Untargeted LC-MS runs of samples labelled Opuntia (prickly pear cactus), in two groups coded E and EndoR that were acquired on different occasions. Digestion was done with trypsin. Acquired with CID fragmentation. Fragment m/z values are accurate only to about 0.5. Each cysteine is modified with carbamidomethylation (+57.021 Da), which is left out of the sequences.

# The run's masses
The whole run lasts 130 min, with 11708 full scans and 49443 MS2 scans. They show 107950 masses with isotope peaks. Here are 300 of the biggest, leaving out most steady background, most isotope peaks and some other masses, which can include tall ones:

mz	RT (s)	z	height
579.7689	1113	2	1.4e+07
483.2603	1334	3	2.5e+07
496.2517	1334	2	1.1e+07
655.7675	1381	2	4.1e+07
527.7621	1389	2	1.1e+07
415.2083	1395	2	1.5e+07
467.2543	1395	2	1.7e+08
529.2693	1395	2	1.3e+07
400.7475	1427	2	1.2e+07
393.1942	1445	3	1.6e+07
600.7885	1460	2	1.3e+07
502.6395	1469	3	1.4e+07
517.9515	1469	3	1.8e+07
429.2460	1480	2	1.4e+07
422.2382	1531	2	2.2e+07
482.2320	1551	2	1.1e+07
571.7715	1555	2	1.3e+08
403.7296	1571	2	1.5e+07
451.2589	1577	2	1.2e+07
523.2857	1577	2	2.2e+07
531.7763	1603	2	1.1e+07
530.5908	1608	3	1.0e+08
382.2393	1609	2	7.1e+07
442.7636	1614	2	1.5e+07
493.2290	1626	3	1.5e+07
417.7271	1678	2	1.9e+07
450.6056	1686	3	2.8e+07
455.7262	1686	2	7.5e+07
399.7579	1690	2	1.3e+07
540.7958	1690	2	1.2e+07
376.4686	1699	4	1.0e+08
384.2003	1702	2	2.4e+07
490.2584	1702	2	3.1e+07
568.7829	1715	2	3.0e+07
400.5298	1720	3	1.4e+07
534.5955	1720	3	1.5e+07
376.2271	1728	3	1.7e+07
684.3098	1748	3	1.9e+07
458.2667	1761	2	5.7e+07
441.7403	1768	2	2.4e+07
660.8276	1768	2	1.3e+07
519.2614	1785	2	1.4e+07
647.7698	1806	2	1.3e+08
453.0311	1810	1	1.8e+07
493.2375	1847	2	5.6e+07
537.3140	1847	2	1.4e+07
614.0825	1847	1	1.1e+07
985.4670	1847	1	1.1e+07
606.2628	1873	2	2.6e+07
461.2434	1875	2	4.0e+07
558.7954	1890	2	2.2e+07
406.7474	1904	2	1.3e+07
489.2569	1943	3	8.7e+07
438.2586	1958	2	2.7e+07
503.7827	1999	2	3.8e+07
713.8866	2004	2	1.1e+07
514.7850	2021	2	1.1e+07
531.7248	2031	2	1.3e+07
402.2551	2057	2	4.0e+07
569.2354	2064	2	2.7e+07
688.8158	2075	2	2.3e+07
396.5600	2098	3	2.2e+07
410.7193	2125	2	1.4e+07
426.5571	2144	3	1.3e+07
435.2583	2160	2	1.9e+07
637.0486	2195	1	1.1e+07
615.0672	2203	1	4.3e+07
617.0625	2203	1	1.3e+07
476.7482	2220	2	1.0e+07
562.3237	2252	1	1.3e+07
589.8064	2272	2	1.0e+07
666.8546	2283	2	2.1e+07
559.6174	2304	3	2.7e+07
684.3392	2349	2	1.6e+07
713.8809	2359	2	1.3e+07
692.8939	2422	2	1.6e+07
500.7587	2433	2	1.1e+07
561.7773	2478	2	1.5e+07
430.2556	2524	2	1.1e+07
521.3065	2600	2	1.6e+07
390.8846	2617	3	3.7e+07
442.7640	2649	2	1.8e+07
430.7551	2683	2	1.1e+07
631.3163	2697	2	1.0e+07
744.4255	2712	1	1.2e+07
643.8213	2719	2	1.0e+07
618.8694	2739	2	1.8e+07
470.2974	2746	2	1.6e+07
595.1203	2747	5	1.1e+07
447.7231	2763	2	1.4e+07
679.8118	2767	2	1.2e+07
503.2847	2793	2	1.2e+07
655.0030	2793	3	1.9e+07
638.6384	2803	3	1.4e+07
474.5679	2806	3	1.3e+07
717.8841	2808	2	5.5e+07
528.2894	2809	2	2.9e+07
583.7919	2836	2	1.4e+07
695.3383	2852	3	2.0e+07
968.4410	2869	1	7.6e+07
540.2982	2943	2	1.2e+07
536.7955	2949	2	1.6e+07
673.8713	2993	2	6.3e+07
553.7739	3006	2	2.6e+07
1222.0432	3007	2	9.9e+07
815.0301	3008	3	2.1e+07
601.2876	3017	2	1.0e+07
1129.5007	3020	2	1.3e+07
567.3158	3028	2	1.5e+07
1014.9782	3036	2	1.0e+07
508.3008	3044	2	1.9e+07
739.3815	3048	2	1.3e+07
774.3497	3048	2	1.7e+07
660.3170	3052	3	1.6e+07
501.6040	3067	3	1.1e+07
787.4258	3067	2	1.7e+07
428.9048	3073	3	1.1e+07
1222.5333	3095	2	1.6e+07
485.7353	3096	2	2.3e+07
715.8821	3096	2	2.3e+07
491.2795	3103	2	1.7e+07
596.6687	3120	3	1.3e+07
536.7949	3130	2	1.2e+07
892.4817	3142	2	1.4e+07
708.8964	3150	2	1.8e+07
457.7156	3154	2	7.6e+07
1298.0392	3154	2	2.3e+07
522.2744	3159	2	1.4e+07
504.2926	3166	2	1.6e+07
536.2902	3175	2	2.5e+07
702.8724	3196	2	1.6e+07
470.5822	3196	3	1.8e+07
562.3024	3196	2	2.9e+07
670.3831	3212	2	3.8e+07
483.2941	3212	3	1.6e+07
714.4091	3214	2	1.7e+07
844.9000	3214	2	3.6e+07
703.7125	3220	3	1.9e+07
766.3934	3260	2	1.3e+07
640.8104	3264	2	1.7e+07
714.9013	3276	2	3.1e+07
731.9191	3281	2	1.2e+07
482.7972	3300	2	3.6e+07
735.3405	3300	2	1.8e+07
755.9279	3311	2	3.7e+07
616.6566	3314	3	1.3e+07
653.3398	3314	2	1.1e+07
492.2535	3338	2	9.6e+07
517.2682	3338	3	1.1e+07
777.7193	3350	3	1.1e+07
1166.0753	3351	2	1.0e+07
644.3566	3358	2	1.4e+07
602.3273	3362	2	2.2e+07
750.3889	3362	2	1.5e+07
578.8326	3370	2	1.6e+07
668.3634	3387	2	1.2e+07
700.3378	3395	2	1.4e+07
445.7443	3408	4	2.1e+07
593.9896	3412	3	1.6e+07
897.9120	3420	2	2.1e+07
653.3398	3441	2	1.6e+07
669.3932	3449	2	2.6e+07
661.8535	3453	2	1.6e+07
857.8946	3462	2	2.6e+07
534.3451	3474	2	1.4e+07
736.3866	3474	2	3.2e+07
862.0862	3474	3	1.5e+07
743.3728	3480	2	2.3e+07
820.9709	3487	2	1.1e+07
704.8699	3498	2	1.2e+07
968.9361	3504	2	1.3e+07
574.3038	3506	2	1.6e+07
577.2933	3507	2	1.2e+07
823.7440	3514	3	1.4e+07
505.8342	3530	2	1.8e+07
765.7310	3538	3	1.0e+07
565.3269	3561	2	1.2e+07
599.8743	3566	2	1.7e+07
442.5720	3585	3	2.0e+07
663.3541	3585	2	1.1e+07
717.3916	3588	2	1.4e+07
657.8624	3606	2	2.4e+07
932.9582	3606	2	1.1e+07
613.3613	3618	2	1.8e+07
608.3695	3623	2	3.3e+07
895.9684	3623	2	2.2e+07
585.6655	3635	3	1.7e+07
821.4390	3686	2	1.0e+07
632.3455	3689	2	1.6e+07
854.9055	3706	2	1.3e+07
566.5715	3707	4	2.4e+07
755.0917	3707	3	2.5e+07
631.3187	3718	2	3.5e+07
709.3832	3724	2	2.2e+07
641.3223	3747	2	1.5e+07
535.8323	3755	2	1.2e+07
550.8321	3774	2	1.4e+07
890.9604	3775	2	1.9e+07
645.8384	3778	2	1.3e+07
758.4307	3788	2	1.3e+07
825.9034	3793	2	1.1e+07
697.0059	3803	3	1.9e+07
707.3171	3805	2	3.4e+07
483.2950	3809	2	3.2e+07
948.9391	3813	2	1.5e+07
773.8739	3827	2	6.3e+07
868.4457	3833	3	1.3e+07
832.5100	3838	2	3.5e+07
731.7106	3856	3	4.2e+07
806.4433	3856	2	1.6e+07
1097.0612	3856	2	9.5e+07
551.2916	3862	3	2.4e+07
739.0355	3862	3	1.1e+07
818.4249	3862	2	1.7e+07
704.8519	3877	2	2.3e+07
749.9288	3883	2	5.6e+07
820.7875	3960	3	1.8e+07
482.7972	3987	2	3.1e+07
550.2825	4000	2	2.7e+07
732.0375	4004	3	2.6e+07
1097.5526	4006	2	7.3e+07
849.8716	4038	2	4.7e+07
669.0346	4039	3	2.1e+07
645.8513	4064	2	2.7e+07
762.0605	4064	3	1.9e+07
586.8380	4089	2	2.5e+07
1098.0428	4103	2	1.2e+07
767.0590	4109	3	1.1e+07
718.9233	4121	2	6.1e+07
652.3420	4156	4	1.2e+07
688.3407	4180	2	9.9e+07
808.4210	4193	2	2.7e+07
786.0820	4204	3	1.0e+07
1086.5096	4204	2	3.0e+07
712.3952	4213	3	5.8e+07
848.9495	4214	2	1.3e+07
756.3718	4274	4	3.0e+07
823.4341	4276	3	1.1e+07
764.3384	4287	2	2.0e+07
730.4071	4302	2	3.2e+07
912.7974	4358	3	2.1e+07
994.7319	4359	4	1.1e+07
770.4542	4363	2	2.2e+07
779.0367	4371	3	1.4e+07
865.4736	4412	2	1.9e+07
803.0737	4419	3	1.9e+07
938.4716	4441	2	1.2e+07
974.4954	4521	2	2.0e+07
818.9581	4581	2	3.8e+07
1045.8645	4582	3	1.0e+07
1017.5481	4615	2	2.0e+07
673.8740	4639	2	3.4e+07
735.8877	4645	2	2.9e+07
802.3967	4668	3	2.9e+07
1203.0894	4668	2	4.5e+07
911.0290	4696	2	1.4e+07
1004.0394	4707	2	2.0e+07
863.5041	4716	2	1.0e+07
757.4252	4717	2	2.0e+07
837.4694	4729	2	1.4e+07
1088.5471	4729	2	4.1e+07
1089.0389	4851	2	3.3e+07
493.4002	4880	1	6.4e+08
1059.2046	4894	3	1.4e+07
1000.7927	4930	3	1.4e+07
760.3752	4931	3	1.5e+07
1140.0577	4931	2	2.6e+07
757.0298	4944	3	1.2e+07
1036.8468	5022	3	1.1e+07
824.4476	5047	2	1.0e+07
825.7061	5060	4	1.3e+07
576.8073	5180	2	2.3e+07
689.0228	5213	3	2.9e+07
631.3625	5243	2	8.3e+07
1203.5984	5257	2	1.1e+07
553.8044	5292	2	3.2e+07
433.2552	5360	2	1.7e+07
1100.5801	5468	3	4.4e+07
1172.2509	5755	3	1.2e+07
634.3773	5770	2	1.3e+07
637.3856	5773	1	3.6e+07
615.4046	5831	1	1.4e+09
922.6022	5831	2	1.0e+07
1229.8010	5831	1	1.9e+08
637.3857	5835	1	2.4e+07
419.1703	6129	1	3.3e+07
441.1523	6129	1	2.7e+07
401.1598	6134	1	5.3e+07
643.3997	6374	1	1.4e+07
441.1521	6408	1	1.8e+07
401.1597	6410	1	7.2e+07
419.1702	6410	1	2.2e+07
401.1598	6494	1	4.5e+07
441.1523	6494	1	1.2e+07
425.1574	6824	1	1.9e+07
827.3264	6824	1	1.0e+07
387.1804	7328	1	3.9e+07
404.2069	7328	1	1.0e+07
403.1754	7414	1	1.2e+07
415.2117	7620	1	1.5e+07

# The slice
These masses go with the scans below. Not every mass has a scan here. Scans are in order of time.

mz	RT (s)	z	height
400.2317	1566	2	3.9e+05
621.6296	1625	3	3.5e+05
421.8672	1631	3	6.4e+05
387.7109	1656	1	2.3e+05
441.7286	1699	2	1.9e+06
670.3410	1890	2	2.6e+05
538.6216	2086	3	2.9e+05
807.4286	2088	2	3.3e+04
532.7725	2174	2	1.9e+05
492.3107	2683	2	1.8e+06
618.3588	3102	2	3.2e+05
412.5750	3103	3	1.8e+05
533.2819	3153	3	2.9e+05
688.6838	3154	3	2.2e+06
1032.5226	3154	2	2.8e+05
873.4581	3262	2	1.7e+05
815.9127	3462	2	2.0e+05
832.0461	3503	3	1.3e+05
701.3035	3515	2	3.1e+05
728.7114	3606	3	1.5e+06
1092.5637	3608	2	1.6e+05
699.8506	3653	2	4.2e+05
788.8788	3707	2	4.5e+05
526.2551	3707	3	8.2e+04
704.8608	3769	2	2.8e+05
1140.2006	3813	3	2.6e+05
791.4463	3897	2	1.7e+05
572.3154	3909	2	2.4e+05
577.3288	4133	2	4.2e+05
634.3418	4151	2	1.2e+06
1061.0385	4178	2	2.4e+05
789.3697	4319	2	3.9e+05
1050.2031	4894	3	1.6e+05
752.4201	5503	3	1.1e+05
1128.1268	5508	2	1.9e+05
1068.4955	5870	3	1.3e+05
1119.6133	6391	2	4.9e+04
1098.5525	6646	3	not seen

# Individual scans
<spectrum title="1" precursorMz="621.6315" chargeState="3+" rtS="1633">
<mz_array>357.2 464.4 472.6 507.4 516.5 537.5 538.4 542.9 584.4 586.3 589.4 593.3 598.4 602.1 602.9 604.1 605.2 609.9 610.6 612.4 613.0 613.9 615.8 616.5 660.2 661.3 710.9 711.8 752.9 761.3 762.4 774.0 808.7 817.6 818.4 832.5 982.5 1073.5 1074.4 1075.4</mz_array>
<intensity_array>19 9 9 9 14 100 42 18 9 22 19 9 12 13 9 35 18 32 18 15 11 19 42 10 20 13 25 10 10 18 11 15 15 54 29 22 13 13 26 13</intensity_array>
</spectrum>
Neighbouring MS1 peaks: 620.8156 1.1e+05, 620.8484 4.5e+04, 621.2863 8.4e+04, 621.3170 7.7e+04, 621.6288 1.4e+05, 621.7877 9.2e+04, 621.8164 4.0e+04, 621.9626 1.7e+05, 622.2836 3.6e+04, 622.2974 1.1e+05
Possible identities:
1) TQEENRDASATAEALEK 0.99
Assigned peaks:
472.6	b8²⁺
507.4	b9-H2O²⁺
516.5	b9²⁺
542.9	b10-H2O²⁺
589.4	y5
593.3	b11-H2O²⁺
602.1	b5
615.8	prec-H2O³⁺
660.2	y6
752.9	y14²⁺
761.3	y7
762.4	y7 iso1
817.6	y15²⁺
832.5	y8

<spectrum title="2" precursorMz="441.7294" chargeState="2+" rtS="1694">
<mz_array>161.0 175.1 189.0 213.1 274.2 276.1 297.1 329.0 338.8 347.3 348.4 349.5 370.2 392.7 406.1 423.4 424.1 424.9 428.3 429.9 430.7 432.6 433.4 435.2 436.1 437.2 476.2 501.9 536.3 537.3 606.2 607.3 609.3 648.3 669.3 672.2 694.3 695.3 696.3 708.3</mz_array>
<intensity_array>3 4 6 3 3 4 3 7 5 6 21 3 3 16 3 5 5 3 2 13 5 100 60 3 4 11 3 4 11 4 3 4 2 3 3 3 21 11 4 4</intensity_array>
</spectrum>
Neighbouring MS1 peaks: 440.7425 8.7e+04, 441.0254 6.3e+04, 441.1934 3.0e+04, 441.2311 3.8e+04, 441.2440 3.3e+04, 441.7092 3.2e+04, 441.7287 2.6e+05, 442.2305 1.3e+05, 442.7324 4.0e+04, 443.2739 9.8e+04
Possible identities:
1) GMSAVYVR 0.99
Assigned peaks:
161.0	a2
175.1	y1
189.0	b2
274.2	y2
276.1	b3
329.0	b4-H2O
432.6	prec-H2O²⁺
437.2	y3
536.3	y4
537.3	y4 iso1
607.3	y5
609.3	b6
694.3	y6
695.3	y6 iso1
708.3	b7

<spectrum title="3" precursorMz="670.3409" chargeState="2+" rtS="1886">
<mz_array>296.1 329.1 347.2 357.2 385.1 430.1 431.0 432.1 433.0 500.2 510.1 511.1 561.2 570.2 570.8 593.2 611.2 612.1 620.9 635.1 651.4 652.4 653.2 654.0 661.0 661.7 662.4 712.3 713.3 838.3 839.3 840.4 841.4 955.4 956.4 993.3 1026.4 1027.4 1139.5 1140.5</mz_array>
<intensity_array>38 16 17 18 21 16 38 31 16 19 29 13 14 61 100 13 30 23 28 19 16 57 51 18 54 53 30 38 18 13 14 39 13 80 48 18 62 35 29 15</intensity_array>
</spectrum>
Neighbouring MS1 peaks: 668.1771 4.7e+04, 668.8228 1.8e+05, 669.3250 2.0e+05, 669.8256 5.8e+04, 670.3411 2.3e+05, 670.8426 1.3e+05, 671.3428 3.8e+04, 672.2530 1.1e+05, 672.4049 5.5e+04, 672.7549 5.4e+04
Possible identities:
1) VTLADQTTYEAK 0.99
Assigned peaks:
296.1	b3-H2O
329.1	y3-H2O
347.2	y3
357.2	a4
385.1	b4
500.2	b5
510.1	y4
561.2	y10-H2O²⁺
570.2	y10²⁺
593.2	y5-H2O
611.2	y5
620.9	y11²⁺
661.0	prec-H2O²⁺
712.3	y6
713.3	y6 iso1
840.4	y7
841.4	y7 iso1
955.4	y8
956.4	y8 iso1
993.3	b9
1026.4	y9
1027.4	y9 iso1
1139.5	y10
1140.5	y10 iso1

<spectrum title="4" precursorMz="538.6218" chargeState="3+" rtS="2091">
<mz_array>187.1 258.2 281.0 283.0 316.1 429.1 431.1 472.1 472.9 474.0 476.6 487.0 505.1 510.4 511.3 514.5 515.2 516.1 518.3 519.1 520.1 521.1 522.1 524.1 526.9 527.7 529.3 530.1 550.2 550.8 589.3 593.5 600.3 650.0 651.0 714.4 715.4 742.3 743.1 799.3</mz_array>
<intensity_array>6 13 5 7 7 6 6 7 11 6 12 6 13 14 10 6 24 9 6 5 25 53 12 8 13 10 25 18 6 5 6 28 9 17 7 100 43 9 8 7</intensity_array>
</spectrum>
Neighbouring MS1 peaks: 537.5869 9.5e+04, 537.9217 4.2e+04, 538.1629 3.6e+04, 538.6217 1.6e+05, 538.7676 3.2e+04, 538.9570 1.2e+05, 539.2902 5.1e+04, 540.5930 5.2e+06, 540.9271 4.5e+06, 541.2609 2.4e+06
Possible identities:
1) SVEILEGDGKAPGSVR 0.90
Assigned peaks:
187.1	b2
258.2	y5²⁺ or y8³⁺
316.1	b3
429.1	b4
476.6	y14³⁺
515.2	y5
516.1	y5 iso1
593.5	y12²⁺
650.0	y13²⁺
714.4	y7
715.4	y7 iso1

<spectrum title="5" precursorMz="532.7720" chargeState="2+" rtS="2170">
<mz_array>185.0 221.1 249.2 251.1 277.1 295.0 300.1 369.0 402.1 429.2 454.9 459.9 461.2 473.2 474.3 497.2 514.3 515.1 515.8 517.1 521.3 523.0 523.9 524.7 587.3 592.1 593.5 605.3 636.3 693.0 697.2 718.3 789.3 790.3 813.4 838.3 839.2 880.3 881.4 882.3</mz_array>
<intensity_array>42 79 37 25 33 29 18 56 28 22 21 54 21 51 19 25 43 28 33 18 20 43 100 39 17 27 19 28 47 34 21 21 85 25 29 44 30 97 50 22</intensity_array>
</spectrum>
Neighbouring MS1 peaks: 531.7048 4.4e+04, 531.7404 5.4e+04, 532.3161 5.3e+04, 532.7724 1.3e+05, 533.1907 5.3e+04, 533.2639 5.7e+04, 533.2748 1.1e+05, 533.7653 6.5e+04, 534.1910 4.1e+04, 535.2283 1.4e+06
Possible identities:
1) AIDEYANLR 0.99
Assigned peaks:
185.0	b2
300.1	b3
402.1	y3
429.2	b4
473.2	y4
474.3	y4 iso1
497.2	y8²⁺
523.9	prec-H2O²⁺
592.1	b5
636.3	y5
880.3	y7
881.4	y7 iso1

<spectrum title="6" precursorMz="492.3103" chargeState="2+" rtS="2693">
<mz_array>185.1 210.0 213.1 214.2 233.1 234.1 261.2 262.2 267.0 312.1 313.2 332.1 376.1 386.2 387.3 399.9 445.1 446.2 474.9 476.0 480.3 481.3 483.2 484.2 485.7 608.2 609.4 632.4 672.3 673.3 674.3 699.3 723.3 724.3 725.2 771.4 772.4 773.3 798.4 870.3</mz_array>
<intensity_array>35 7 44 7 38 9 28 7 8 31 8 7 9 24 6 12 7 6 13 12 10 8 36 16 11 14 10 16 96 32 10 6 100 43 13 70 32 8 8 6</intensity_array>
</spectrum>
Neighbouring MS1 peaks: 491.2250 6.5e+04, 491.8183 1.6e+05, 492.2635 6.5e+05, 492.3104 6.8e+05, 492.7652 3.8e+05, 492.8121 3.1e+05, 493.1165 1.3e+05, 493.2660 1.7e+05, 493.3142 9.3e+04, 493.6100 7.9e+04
Possible identities:
1) VIVPESVLK 0.65
2) VLVPESVLK 0.30
Assigned peaks (top candidate):
185.1	a2
213.1	b2
312.1	b3
386.2	y7²⁺
483.2	prec-H2O²⁺
672.3	y6
673.3	y6 iso1
771.4	y7
772.4	y7 iso1

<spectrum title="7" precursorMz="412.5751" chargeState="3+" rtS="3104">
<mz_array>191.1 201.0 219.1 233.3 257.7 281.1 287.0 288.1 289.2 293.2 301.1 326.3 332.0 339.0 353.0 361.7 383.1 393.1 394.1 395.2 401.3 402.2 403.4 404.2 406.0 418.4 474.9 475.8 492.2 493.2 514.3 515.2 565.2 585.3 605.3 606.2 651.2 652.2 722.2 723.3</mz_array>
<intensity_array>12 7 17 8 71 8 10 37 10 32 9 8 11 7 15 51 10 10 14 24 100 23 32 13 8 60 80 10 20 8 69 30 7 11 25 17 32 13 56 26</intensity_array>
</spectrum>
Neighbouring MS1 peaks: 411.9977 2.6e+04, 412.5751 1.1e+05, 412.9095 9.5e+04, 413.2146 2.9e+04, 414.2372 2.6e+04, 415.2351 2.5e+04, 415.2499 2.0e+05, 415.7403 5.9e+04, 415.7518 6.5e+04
Possible identities:
1) AHVDDLAILIR 0.90
Assigned peaks:
191.1	b2-H2O
201.0	y3²⁺
257.7	y4²⁺
288.1	y2
293.2	y5²⁺
326.3	b6²⁺
361.7	b7²⁺
395.2	a4
401.3	y3
402.2	y3 iso1
418.4	b8²⁺
474.9	b9²⁺
514.3	y4
515.2	y4 iso1
585.3	y5
651.2	b6
652.2	b6 iso1
722.2	b7
723.3	b7 iso1

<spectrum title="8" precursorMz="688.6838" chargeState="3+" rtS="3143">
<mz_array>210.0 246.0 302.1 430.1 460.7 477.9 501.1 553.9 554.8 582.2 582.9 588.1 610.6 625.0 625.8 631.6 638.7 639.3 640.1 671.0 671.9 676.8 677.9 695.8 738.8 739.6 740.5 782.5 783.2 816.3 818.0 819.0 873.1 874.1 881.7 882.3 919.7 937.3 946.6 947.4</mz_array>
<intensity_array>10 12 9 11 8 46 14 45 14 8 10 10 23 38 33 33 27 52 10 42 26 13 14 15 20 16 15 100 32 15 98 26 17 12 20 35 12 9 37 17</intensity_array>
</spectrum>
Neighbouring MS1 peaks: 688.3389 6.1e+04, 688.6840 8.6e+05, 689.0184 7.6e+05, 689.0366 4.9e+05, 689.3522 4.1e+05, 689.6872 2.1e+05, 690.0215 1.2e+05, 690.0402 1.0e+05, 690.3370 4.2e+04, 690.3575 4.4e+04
Possible identities:
1) TAEQASSLGIPLSGLDDHPR 0.99
Assigned peaks:
302.1	b3
430.1	b4
501.1	b5
553.9	y10²⁺
588.1	b6
610.6	y11²⁺
631.6	y18³⁺
638.7	y12²⁺
639.3	y5
640.1	y5 iso1
695.8	y13²⁺
738.8	y14²⁺
782.5	y15²⁺
818.0	y16²⁺
873.1	y17-H2O²⁺
882.3	y17²⁺
946.6	y18²⁺

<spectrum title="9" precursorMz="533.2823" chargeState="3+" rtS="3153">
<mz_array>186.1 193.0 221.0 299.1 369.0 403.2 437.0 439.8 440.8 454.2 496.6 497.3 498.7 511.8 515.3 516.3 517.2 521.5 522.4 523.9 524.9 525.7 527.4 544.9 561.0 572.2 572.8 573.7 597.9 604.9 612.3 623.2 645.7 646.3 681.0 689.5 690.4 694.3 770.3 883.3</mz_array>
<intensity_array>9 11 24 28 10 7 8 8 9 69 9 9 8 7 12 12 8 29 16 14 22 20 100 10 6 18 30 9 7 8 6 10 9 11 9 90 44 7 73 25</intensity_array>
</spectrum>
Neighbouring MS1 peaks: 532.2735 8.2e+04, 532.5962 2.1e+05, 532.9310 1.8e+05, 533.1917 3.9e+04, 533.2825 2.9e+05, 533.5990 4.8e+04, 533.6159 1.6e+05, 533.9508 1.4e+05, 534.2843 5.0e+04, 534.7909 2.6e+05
Possible identities:
1) GYSFPKPTEVLMTK 0.55
Assigned peaks:
193.0	a2
221.0	b2
439.8	b8²⁺
523.9	y9²⁺
527.4	prec-H2O³⁺
544.9	b10-H2O²⁺
572.8	y10²⁺
646.3	y11²⁺
689.5	y12²⁺

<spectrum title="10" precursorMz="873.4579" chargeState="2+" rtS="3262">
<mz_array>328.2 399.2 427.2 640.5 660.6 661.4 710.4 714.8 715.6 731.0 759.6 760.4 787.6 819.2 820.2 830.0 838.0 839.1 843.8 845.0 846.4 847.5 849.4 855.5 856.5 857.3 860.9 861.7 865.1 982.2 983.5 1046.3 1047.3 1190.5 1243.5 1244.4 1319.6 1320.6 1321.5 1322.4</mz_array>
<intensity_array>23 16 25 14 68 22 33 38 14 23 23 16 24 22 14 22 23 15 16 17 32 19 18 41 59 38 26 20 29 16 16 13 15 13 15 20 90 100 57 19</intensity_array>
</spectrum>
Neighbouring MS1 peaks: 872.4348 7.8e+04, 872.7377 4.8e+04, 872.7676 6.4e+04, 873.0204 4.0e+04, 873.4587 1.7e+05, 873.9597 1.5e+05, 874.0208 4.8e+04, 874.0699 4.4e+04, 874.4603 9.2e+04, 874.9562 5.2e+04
Possible identities:
1) VEVVPIQYSNEALER 0.90
Assigned peaks:
328.2	b3
399.2	a4 or y3-H2O
427.2	b4
660.6	y11²⁺
759.6	y13²⁺
1319.6	y11

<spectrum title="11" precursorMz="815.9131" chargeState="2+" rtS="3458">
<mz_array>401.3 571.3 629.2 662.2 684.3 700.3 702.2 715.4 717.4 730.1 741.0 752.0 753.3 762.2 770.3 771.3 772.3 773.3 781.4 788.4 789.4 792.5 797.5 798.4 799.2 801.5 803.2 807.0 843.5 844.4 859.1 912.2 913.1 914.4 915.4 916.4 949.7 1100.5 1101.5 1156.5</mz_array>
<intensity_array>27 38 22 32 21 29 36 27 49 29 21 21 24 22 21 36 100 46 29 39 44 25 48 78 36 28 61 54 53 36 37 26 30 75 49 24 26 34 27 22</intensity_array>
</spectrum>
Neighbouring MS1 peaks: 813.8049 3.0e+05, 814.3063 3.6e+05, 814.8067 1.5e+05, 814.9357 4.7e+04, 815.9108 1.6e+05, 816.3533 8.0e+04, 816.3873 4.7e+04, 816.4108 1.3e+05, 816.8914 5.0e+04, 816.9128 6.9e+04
Possible identities:
1) SQDEAWAAGGSGILLR 0.90
Assigned peaks:
401.3	y3
571.3	y5
700.3	b6-NH3
715.4	y7
717.4	b6
770.3	b7-H2O
772.3	y8
773.3	y8 iso1
788.4	b7
807.0	prec-H2O²⁺
843.5	y9
844.4	y9 iso1
859.1	b8
914.4	y10
915.4	y10 iso1
1100.5	y11
1101.5	y11 iso1

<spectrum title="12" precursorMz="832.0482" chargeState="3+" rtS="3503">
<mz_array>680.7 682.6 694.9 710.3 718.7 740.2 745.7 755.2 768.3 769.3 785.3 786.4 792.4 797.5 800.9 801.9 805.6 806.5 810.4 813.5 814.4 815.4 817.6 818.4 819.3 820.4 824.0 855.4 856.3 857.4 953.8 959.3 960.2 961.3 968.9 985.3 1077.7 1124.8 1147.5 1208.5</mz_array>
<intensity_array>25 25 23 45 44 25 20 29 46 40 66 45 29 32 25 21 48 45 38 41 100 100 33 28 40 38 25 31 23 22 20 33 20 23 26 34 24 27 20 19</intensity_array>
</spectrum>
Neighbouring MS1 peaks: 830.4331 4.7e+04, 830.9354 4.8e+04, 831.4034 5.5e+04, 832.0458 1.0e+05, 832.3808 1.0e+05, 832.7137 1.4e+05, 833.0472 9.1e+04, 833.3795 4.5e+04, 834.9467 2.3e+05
Possible identities:
1) EEDRCGLVFNCEEAPLDVDVK 0.90
Assigned peaks:
694.9	y12²⁺
755.2	b12²⁺
768.3	y13²⁺
785.3	y7
855.4	b14²⁺
959.3	b8
985.3	y9
1124.8	b19²⁺

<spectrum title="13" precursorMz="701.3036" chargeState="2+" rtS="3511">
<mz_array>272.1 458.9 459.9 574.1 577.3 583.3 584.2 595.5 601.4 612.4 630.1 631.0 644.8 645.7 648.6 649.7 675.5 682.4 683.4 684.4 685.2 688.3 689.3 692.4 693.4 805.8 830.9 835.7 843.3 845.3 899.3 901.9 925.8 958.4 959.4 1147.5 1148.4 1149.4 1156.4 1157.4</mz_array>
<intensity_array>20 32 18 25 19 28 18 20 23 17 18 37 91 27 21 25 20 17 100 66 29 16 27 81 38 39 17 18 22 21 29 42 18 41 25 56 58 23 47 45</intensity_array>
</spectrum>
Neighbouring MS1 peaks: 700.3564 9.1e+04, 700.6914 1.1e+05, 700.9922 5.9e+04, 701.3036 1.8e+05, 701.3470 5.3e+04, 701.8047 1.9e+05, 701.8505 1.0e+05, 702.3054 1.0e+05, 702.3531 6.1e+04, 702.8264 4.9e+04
Possible identities:
1) NMDDDEVFAFAK 0.90
Assigned peaks:
574.1	b5-NH3
583.3	y5
682.4	y6
692.4	prec-H2O²⁺
1156.4	y10

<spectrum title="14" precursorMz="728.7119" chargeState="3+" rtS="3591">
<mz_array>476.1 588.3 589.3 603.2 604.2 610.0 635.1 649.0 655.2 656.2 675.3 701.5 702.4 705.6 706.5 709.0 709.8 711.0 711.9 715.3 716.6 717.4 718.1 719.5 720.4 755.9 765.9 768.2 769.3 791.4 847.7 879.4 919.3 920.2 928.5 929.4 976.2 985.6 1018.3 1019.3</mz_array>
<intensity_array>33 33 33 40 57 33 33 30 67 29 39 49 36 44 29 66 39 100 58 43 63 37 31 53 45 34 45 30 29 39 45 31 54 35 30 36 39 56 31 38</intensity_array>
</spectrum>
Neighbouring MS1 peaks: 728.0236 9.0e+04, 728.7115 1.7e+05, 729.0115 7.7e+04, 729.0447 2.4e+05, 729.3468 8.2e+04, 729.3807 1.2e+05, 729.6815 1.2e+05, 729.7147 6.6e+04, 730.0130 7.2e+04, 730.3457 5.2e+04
Possible identities:
1) LKDFVATLQSDSFQQEISK 0.99
Assigned peaks:
476.1	y4
604.2	y5
610.0	b11²⁺
649.0	y11²⁺
705.6	y12²⁺
755.9	y13²⁺
791.4	y14²⁺ or b14²⁺
879.4	y7
919.3	b16²⁺
976.2	b17²⁺

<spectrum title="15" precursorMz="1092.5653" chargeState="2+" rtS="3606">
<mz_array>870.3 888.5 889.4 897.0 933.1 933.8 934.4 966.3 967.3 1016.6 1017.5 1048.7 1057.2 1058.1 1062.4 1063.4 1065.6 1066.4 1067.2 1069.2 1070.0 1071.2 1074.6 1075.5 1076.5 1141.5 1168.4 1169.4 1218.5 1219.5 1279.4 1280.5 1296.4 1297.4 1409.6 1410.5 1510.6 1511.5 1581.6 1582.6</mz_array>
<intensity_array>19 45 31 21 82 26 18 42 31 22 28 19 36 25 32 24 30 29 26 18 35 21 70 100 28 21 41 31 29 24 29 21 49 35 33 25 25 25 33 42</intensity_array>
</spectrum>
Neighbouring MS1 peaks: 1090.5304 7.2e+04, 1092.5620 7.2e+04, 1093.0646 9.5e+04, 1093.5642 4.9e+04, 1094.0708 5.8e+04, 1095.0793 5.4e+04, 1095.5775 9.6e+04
Possible identities:
1) LKDFVATLQSDSFQQEISK 0.90
Assigned peaks:
870.3	b8-H2O
888.5	b8
889.4	b8 iso1
966.3	y8
967.3	y8 iso1
1016.6	b9
1168.4	y10
1169.4	y10 iso1
1218.5	b11
1219.5	b11 iso1
1279.4	y11-NH3
1280.5	y11-NH3 iso1
1296.4	y11
1297.4	y11 iso1
1409.6	y12
1410.5	y12 iso1
1510.6	y13
1511.5	y13 iso1
1581.6	y14

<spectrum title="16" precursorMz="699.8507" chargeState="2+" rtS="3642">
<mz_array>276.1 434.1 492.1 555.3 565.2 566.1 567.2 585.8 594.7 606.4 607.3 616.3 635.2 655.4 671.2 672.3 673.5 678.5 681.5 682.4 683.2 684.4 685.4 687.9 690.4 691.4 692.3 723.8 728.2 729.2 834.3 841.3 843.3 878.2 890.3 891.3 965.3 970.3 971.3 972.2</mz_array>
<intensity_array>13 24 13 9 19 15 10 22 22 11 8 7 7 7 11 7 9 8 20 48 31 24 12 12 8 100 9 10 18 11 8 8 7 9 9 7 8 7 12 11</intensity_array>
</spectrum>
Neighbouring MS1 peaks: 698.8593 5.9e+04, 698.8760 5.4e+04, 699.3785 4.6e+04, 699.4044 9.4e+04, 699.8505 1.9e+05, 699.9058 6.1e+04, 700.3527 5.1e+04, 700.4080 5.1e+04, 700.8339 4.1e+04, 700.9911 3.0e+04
Possible identities:
1) VSLEELYMGTTR 0.99
Assigned peaks:
276.1	y2
434.1	y4
565.2	y5
671.2	b6
728.2	y6
834.3	b7
841.3	y7
965.3	b8
970.3	y8

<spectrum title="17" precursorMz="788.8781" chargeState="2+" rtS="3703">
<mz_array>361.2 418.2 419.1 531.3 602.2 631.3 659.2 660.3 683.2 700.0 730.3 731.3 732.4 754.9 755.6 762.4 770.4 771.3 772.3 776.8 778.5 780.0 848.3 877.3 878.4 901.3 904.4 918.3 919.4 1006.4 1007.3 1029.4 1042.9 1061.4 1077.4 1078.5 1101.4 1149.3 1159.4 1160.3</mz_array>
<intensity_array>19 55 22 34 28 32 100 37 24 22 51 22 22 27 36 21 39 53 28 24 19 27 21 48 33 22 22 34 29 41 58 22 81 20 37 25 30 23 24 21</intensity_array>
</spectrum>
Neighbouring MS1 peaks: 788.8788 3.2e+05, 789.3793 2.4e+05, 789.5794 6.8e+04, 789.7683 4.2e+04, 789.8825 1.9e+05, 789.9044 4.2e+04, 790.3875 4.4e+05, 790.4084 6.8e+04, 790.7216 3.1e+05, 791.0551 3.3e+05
Possible identities:
1) NGEQAAEFAGALGWR 0.99
Assigned peaks:
361.2	y2
418.2	y3
419.1	y3 iso1
531.3	y4
602.2	y5
659.2	y6
660.3	y6 iso1
683.2	b7-NH3
730.3	y7
731.3	y7 iso1
780.0	prec-H2O²⁺
877.3	y8
878.4	y8 iso1
901.3	b9-NH3
918.3	b9
1006.4	y9
1077.4	y10
1078.5	y10 iso1
1159.4	b12
1160.3	b12 iso1

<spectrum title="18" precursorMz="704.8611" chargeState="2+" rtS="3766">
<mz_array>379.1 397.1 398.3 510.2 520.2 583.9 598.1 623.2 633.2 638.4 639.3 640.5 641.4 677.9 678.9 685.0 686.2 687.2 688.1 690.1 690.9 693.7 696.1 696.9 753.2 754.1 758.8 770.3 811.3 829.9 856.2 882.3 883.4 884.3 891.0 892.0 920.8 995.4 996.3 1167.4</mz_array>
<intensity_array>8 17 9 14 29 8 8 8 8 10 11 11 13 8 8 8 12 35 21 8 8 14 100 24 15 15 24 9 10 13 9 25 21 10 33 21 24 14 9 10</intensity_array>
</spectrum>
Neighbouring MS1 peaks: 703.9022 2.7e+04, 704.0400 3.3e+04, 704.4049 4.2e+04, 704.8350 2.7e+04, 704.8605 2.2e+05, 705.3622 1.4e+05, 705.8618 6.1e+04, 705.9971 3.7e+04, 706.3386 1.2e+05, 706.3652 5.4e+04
Possible identities:
1) QLTALEDFNVMK 0.99
Assigned peaks:
397.1	b4-NH3
510.2	b5-NH3
638.4	y5 or b6-H2O
639.3	b6-NH3
696.1	prec-H2O²⁺
753.2	y6
882.3	y7
995.4	y8
996.3	y8 iso1
1167.4	y10

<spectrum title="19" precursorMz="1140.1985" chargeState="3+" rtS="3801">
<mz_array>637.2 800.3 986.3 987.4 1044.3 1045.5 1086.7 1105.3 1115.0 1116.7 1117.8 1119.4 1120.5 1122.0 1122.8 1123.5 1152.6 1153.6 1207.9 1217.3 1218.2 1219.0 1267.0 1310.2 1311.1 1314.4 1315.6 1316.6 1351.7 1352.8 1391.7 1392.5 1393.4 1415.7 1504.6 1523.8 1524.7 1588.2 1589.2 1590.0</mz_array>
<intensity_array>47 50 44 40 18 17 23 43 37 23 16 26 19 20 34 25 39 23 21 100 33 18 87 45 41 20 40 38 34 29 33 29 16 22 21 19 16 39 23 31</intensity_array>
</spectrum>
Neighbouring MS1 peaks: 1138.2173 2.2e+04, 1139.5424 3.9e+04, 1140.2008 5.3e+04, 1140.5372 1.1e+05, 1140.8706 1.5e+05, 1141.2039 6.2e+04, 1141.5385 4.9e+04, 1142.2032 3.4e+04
Possible identities:
1) GAIMDTQAVVEGCSSGHIAGYGGDVWYPQPAPK 0.90
Assigned peaks:
637.2	y6
800.3	y7
986.3	y8 or b10
1152.6	y22²⁺
1207.9	b25-H2O²⁺ or y23-H2O²⁺
1217.3	y23²⁺ or b25²⁺
1267.0	y24²⁺
1310.2	b26²⁺
1314.4	y12 or b13-H2O
1351.7	y26²⁺
1391.7	b27²⁺
1415.7	y27²⁺
1504.6	b29²⁺
1523.8	y29²⁺
1588.2	b31²⁺

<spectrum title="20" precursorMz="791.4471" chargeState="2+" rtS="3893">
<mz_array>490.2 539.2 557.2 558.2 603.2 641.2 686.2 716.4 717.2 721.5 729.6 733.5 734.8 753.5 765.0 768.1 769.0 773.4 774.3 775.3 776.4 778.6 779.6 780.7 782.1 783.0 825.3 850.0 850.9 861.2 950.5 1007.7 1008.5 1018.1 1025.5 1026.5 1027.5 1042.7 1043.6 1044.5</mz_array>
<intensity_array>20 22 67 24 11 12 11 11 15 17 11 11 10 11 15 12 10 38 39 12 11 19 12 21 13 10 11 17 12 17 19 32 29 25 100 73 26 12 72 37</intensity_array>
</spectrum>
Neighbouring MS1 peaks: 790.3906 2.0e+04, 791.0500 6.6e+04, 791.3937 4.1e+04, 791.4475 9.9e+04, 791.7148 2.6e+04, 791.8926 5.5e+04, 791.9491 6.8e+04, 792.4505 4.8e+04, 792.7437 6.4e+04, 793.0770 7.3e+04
Possible identities:
1) LADTGVPIVLIGEER 0.75
Assigned peaks:
490.2	y4
539.2	b6-H2O
557.2	b6
558.2	b6 iso1
603.2	y5
716.4	y6
734.8	y14²⁺
1025.5	y9
1026.5	y9 iso1

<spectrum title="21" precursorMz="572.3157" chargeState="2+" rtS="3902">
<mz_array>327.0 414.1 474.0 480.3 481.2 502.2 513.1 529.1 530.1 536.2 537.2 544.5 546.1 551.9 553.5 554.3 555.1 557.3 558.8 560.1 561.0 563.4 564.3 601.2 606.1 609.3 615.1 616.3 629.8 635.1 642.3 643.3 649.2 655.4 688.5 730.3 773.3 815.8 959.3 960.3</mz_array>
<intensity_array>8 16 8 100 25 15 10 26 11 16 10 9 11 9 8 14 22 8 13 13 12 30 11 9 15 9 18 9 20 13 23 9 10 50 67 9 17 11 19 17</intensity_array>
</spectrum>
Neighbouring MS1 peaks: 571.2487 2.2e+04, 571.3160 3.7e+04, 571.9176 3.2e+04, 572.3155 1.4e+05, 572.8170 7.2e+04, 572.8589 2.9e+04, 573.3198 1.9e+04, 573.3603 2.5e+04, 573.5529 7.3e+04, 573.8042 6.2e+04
Possible identities:
1) AIWMLDPGIK 0.99
Assigned peaks:
414.1	y4
480.3	y8²⁺
502.2	b4
529.1	y5
530.1	y5 iso1
563.4	prec-H2O²⁺
642.3	y6
643.3	y6 iso1
730.3	b6
773.3	y7
959.3	y8

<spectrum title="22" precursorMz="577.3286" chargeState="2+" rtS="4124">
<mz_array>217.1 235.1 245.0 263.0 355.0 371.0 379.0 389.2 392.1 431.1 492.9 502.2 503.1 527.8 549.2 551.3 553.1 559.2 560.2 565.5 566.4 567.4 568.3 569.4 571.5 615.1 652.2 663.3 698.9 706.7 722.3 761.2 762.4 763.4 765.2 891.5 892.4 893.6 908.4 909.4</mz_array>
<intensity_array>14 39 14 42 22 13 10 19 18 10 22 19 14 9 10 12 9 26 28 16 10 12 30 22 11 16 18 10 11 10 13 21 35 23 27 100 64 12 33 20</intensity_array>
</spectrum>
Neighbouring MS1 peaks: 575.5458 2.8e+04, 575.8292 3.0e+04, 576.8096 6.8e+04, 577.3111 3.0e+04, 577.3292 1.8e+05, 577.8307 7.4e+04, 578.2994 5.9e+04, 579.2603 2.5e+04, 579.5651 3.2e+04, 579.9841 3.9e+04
Possible identities:
1) VYEFILELK 0.99
Assigned peaks:
235.1	a2
245.0	b2-H2O
263.0	b2
389.2	y3
392.1	b3
502.2	y4
527.8	y8²⁺
568.3	prec-H2O²⁺
652.2	b5
762.4	y6
763.4	y6 iso1
765.2	b6
891.5	y7
892.4	y7 iso1

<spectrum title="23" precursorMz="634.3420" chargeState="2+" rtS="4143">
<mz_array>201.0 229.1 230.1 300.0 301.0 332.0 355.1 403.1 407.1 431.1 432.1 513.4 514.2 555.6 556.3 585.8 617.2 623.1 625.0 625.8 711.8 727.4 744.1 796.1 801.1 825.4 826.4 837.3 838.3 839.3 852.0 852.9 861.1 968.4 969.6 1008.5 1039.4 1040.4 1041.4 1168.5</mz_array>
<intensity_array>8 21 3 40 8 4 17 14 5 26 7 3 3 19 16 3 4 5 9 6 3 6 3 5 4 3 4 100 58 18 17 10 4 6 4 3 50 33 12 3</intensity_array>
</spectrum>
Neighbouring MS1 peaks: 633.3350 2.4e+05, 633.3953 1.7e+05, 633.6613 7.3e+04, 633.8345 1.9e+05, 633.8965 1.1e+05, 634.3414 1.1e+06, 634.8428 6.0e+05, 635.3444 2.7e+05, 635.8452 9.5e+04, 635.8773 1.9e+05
Possible identities:
1) VEAMPSFVFLK 0.99
Assigned peaks:
201.0	a2
229.1	b2
300.0	b3
403.1	a4
407.1	y3
431.1	b4
432.1	b4 iso1
625.0	prec-H2O²⁺
744.1	b7-H2O
837.3	y7
838.3	y7 iso1
968.4	y8
969.6	y8 iso1
1008.5	b9
1039.4	y9
1040.4	y9 iso1
1168.5	y10

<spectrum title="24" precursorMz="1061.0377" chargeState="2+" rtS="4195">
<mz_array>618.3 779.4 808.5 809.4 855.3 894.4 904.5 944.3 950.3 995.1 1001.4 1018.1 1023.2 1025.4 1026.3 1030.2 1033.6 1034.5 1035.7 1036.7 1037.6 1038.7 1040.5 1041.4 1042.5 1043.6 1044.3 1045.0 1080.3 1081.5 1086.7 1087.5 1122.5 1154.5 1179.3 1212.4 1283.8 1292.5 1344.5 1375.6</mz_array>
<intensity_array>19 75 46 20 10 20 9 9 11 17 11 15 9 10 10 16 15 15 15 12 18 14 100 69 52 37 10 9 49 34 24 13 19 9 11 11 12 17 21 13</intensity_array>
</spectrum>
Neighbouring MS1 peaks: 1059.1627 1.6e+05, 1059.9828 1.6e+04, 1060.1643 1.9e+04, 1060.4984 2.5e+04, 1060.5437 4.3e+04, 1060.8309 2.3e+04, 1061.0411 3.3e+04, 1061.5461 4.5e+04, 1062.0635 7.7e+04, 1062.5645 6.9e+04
Possible identities: no confident match

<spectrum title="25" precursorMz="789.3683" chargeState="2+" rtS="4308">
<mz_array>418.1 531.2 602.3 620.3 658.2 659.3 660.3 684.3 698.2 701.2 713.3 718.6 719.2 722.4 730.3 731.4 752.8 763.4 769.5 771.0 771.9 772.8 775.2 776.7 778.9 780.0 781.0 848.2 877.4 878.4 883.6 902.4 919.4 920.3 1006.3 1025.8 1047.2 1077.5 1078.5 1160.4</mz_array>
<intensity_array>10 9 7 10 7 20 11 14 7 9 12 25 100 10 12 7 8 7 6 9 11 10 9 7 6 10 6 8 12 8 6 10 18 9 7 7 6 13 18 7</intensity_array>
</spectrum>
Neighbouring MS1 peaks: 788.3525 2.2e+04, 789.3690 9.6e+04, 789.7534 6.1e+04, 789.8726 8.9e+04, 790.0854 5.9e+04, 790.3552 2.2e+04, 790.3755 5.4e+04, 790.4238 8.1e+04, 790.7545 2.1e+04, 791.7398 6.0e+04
Compared with scan 17, the neutral mass is about 0.98 Da heavier. Recurring here: scan 17's y3, y4, y5, y6, y7, y8, y9 and y10.
Possible identities:
1) N[Deamidated]GEQAAEFAGALGWR 0.75
2) NGEQ[Deamidated]AAEFAGALGWR 0.10
Assigned peaks (top candidate):
418.1	y3
531.2	y4
602.3	y5
659.3	y6
660.3	y6 iso1
701.2	b7
713.3	y7-NH3
730.3	y7
731.4	y7 iso1
848.2	b8
877.4	y8
878.4	y8 iso1
919.4	b9
920.3	b9 iso1
1006.3	y9
1047.2	b11
1077.5	y10
1160.4	b12

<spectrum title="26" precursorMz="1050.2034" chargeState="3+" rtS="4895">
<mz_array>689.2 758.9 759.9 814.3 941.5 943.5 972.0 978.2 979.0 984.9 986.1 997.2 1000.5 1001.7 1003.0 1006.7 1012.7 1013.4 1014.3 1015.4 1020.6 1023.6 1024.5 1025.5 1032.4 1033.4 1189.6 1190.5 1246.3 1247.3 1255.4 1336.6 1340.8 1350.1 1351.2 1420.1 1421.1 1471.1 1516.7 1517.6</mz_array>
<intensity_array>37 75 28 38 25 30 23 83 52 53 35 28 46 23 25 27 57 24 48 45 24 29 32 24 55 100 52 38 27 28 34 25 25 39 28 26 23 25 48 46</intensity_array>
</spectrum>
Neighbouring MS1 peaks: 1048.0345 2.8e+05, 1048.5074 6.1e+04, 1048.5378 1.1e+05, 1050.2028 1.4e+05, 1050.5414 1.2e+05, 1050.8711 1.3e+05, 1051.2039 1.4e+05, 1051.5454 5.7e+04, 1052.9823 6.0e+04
Possible identities:
1) IPVCGMISQYNLQQPEGVHNLFYLISK 0.90
Assigned peaks:
758.9	y13²⁺
943.5	y16²⁺
997.2	y8
1000.5	y17²⁺
1189.6	y20²⁺
1246.3	b11-NH3 or y21²⁺
1336.6	b23-NH3²⁺ or b23-H2O²⁺
1420.1	y24²⁺
1516.7	y13
1517.6	y13 iso1

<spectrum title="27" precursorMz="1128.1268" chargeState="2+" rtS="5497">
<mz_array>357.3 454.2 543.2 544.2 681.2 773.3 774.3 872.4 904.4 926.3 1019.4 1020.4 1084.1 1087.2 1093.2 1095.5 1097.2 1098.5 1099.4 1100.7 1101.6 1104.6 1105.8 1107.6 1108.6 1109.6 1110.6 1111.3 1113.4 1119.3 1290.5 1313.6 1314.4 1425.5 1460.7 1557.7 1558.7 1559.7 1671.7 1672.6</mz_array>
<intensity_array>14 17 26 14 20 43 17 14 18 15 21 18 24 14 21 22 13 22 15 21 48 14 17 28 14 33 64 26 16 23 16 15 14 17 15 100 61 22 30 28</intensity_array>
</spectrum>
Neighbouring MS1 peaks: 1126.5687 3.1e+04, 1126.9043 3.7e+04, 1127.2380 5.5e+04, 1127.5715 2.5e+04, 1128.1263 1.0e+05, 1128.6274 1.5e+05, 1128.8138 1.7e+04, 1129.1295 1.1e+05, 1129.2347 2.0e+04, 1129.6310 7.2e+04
Possible identities:
1) QTLAGLNPFSIQLVTEWPIK 0.90
Assigned peaks:
357.3	y3
454.2	b5-NH3
543.2	y4
681.2	b7-NH3
773.3	y6
774.3	y6 iso1
872.4	y7
1095.5	y9-H2O
1113.4	y9
1119.3	prec-H2O²⁺
1313.6	y11
1460.7	y12
1557.7	y13
1558.7	y13 iso1
1671.7	y14
1672.6	y14 iso1

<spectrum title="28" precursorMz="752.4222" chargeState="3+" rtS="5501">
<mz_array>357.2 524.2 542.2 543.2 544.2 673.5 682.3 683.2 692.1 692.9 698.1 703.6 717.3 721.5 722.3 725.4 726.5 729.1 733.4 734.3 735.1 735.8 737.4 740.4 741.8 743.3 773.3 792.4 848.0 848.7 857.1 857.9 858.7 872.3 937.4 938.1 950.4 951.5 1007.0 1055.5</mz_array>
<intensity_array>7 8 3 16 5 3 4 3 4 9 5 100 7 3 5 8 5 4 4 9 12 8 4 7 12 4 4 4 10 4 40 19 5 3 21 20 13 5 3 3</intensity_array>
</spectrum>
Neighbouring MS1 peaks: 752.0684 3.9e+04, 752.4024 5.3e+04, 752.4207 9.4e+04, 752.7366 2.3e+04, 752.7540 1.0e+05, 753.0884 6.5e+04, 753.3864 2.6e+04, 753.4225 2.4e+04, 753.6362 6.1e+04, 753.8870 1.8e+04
Same neutral mass as scan 27, in a different charge state and at about the same time. Shared peaks include scan 27's y3, y4, y6 and y7.
Possible identities:
1) QTLAGLNPFSIQLVTEWPIK 0.90
Assigned peaks:
357.2	y3
543.2	y4
544.2	y4 iso1
692.9	b13²⁺
741.8	b14²⁺
773.3	y6
792.4	b15²⁺
848.0	b16-H2O²⁺
857.1	b16²⁺
872.3	y7
950.4	b17²⁺

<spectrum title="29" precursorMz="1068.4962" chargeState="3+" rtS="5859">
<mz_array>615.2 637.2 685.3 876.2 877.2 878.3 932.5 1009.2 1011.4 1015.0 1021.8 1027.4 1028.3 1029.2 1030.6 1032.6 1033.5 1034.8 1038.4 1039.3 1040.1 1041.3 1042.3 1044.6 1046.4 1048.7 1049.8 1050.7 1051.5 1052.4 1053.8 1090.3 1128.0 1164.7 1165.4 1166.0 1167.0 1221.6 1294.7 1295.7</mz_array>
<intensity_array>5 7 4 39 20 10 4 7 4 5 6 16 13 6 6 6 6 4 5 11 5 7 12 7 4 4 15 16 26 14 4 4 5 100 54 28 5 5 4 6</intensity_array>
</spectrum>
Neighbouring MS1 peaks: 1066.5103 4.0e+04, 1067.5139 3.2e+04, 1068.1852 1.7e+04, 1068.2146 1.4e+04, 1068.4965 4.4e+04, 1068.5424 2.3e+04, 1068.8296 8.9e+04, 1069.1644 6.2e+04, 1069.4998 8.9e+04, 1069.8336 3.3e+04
Possible identities:
1) DVDCCLIPESPFYLEGPGGLYEFIEQR 0.60
Assigned peaks:
876.2	b7
877.2	b7 iso1
1051.5	y18²⁺
1164.7	y20²⁺

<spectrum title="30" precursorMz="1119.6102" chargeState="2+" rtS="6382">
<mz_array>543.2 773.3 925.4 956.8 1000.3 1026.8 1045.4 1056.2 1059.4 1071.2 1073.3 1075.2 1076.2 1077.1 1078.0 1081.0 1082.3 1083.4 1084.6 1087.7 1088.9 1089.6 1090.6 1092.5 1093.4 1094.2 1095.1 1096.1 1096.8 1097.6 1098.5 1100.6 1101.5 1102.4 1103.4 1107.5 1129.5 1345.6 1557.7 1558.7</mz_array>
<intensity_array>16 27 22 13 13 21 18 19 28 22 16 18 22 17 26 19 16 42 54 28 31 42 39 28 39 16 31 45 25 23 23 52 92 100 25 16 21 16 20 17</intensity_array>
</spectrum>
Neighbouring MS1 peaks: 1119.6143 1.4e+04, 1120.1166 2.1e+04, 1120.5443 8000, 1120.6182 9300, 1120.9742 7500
Relative to scan 27, the neutral mass is about 17.03 Da lighter. Recurring here: scan 27's y4, y6 and y13.
Possible identities:
1) [Gln->pyro-Glu]-QTLAGLNPFSIQLVTEWPIK 0.90
Assigned peaks:
543.2	y4
773.3	y6
925.4	b9
1107.5	b11-H2O
1557.7	y13
1558.7	y13 iso1

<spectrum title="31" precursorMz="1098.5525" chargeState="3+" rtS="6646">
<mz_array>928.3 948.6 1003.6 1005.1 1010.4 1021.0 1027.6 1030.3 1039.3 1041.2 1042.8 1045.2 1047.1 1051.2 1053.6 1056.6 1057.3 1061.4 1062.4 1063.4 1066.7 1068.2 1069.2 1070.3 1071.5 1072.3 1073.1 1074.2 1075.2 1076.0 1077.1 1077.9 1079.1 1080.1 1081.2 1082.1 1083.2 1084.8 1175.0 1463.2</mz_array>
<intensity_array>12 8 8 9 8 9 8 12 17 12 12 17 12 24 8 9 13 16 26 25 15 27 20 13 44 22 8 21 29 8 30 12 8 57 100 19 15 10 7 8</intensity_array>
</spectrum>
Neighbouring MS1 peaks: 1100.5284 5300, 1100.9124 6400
Possible identities: unassigned

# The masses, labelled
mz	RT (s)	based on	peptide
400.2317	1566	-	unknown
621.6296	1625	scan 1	TQEENRDASATAEALEK
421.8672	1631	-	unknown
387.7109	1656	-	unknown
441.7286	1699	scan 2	GMSAVYVR
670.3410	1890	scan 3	VTLADQTTYEAK
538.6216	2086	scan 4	SVEILEGDGKAPGSVR
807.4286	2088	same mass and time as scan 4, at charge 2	SVEILEGDGKAPGSVR
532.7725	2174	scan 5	AIDEYANLR
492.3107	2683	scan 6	VIVPESVLK (I or L uncertain)
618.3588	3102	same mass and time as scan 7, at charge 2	AHVDDLAILIR
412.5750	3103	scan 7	AHVDDLAILIR
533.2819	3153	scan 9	GYSFPKPTEVLMTK (uncertain)
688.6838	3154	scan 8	TAEQASSLGIPLSGLDDHPR
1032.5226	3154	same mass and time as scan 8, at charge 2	TAEQASSLGIPLSGLDDHPR
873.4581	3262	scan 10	VEVVPIQYSNEALER
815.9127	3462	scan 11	SQDEAWAAGGSGILLR
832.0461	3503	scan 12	EEDRCGLVFNCEEAPLDVDVK
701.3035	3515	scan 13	NMDDDEVFAFAK
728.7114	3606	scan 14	LKDFVATLQSDSFQQEISK
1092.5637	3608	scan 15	LKDFVATLQSDSFQQEISK
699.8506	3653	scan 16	VSLEELYMGTTR
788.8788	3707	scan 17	NGEQAAEFAGALGWR
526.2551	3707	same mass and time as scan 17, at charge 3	NGEQAAEFAGALGWR
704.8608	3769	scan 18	QLTALEDFNVMK
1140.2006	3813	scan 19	GAIMDTQAVVEGCSSGHIAGYGGDVWYPQPAPK
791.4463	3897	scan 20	LADTGVPIVLIGEER (uncertain)
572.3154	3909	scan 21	AIWMLDPGIK
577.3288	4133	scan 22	VYEFILELK
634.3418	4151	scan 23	VEAMPSFVFLK
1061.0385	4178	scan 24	unknown
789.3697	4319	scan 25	N[Deamidated]GEQAAEFAGALGWR (site uncertain)
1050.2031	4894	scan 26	IPVCGMISQYNLQQPEGVHNLFYLISK
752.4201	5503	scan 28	QTLAGLNPFSIQLVTEWPIK
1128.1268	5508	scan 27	QTLAGLNPFSIQLVTEWPIK
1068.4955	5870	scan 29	DVDCCLIPESPFYLEGPGGLYEFIEQR (uncertain)
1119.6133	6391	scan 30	[Gln->pyro-Glu]-QTLAGLNPFSIQLVTEWPIK
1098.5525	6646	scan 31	unknown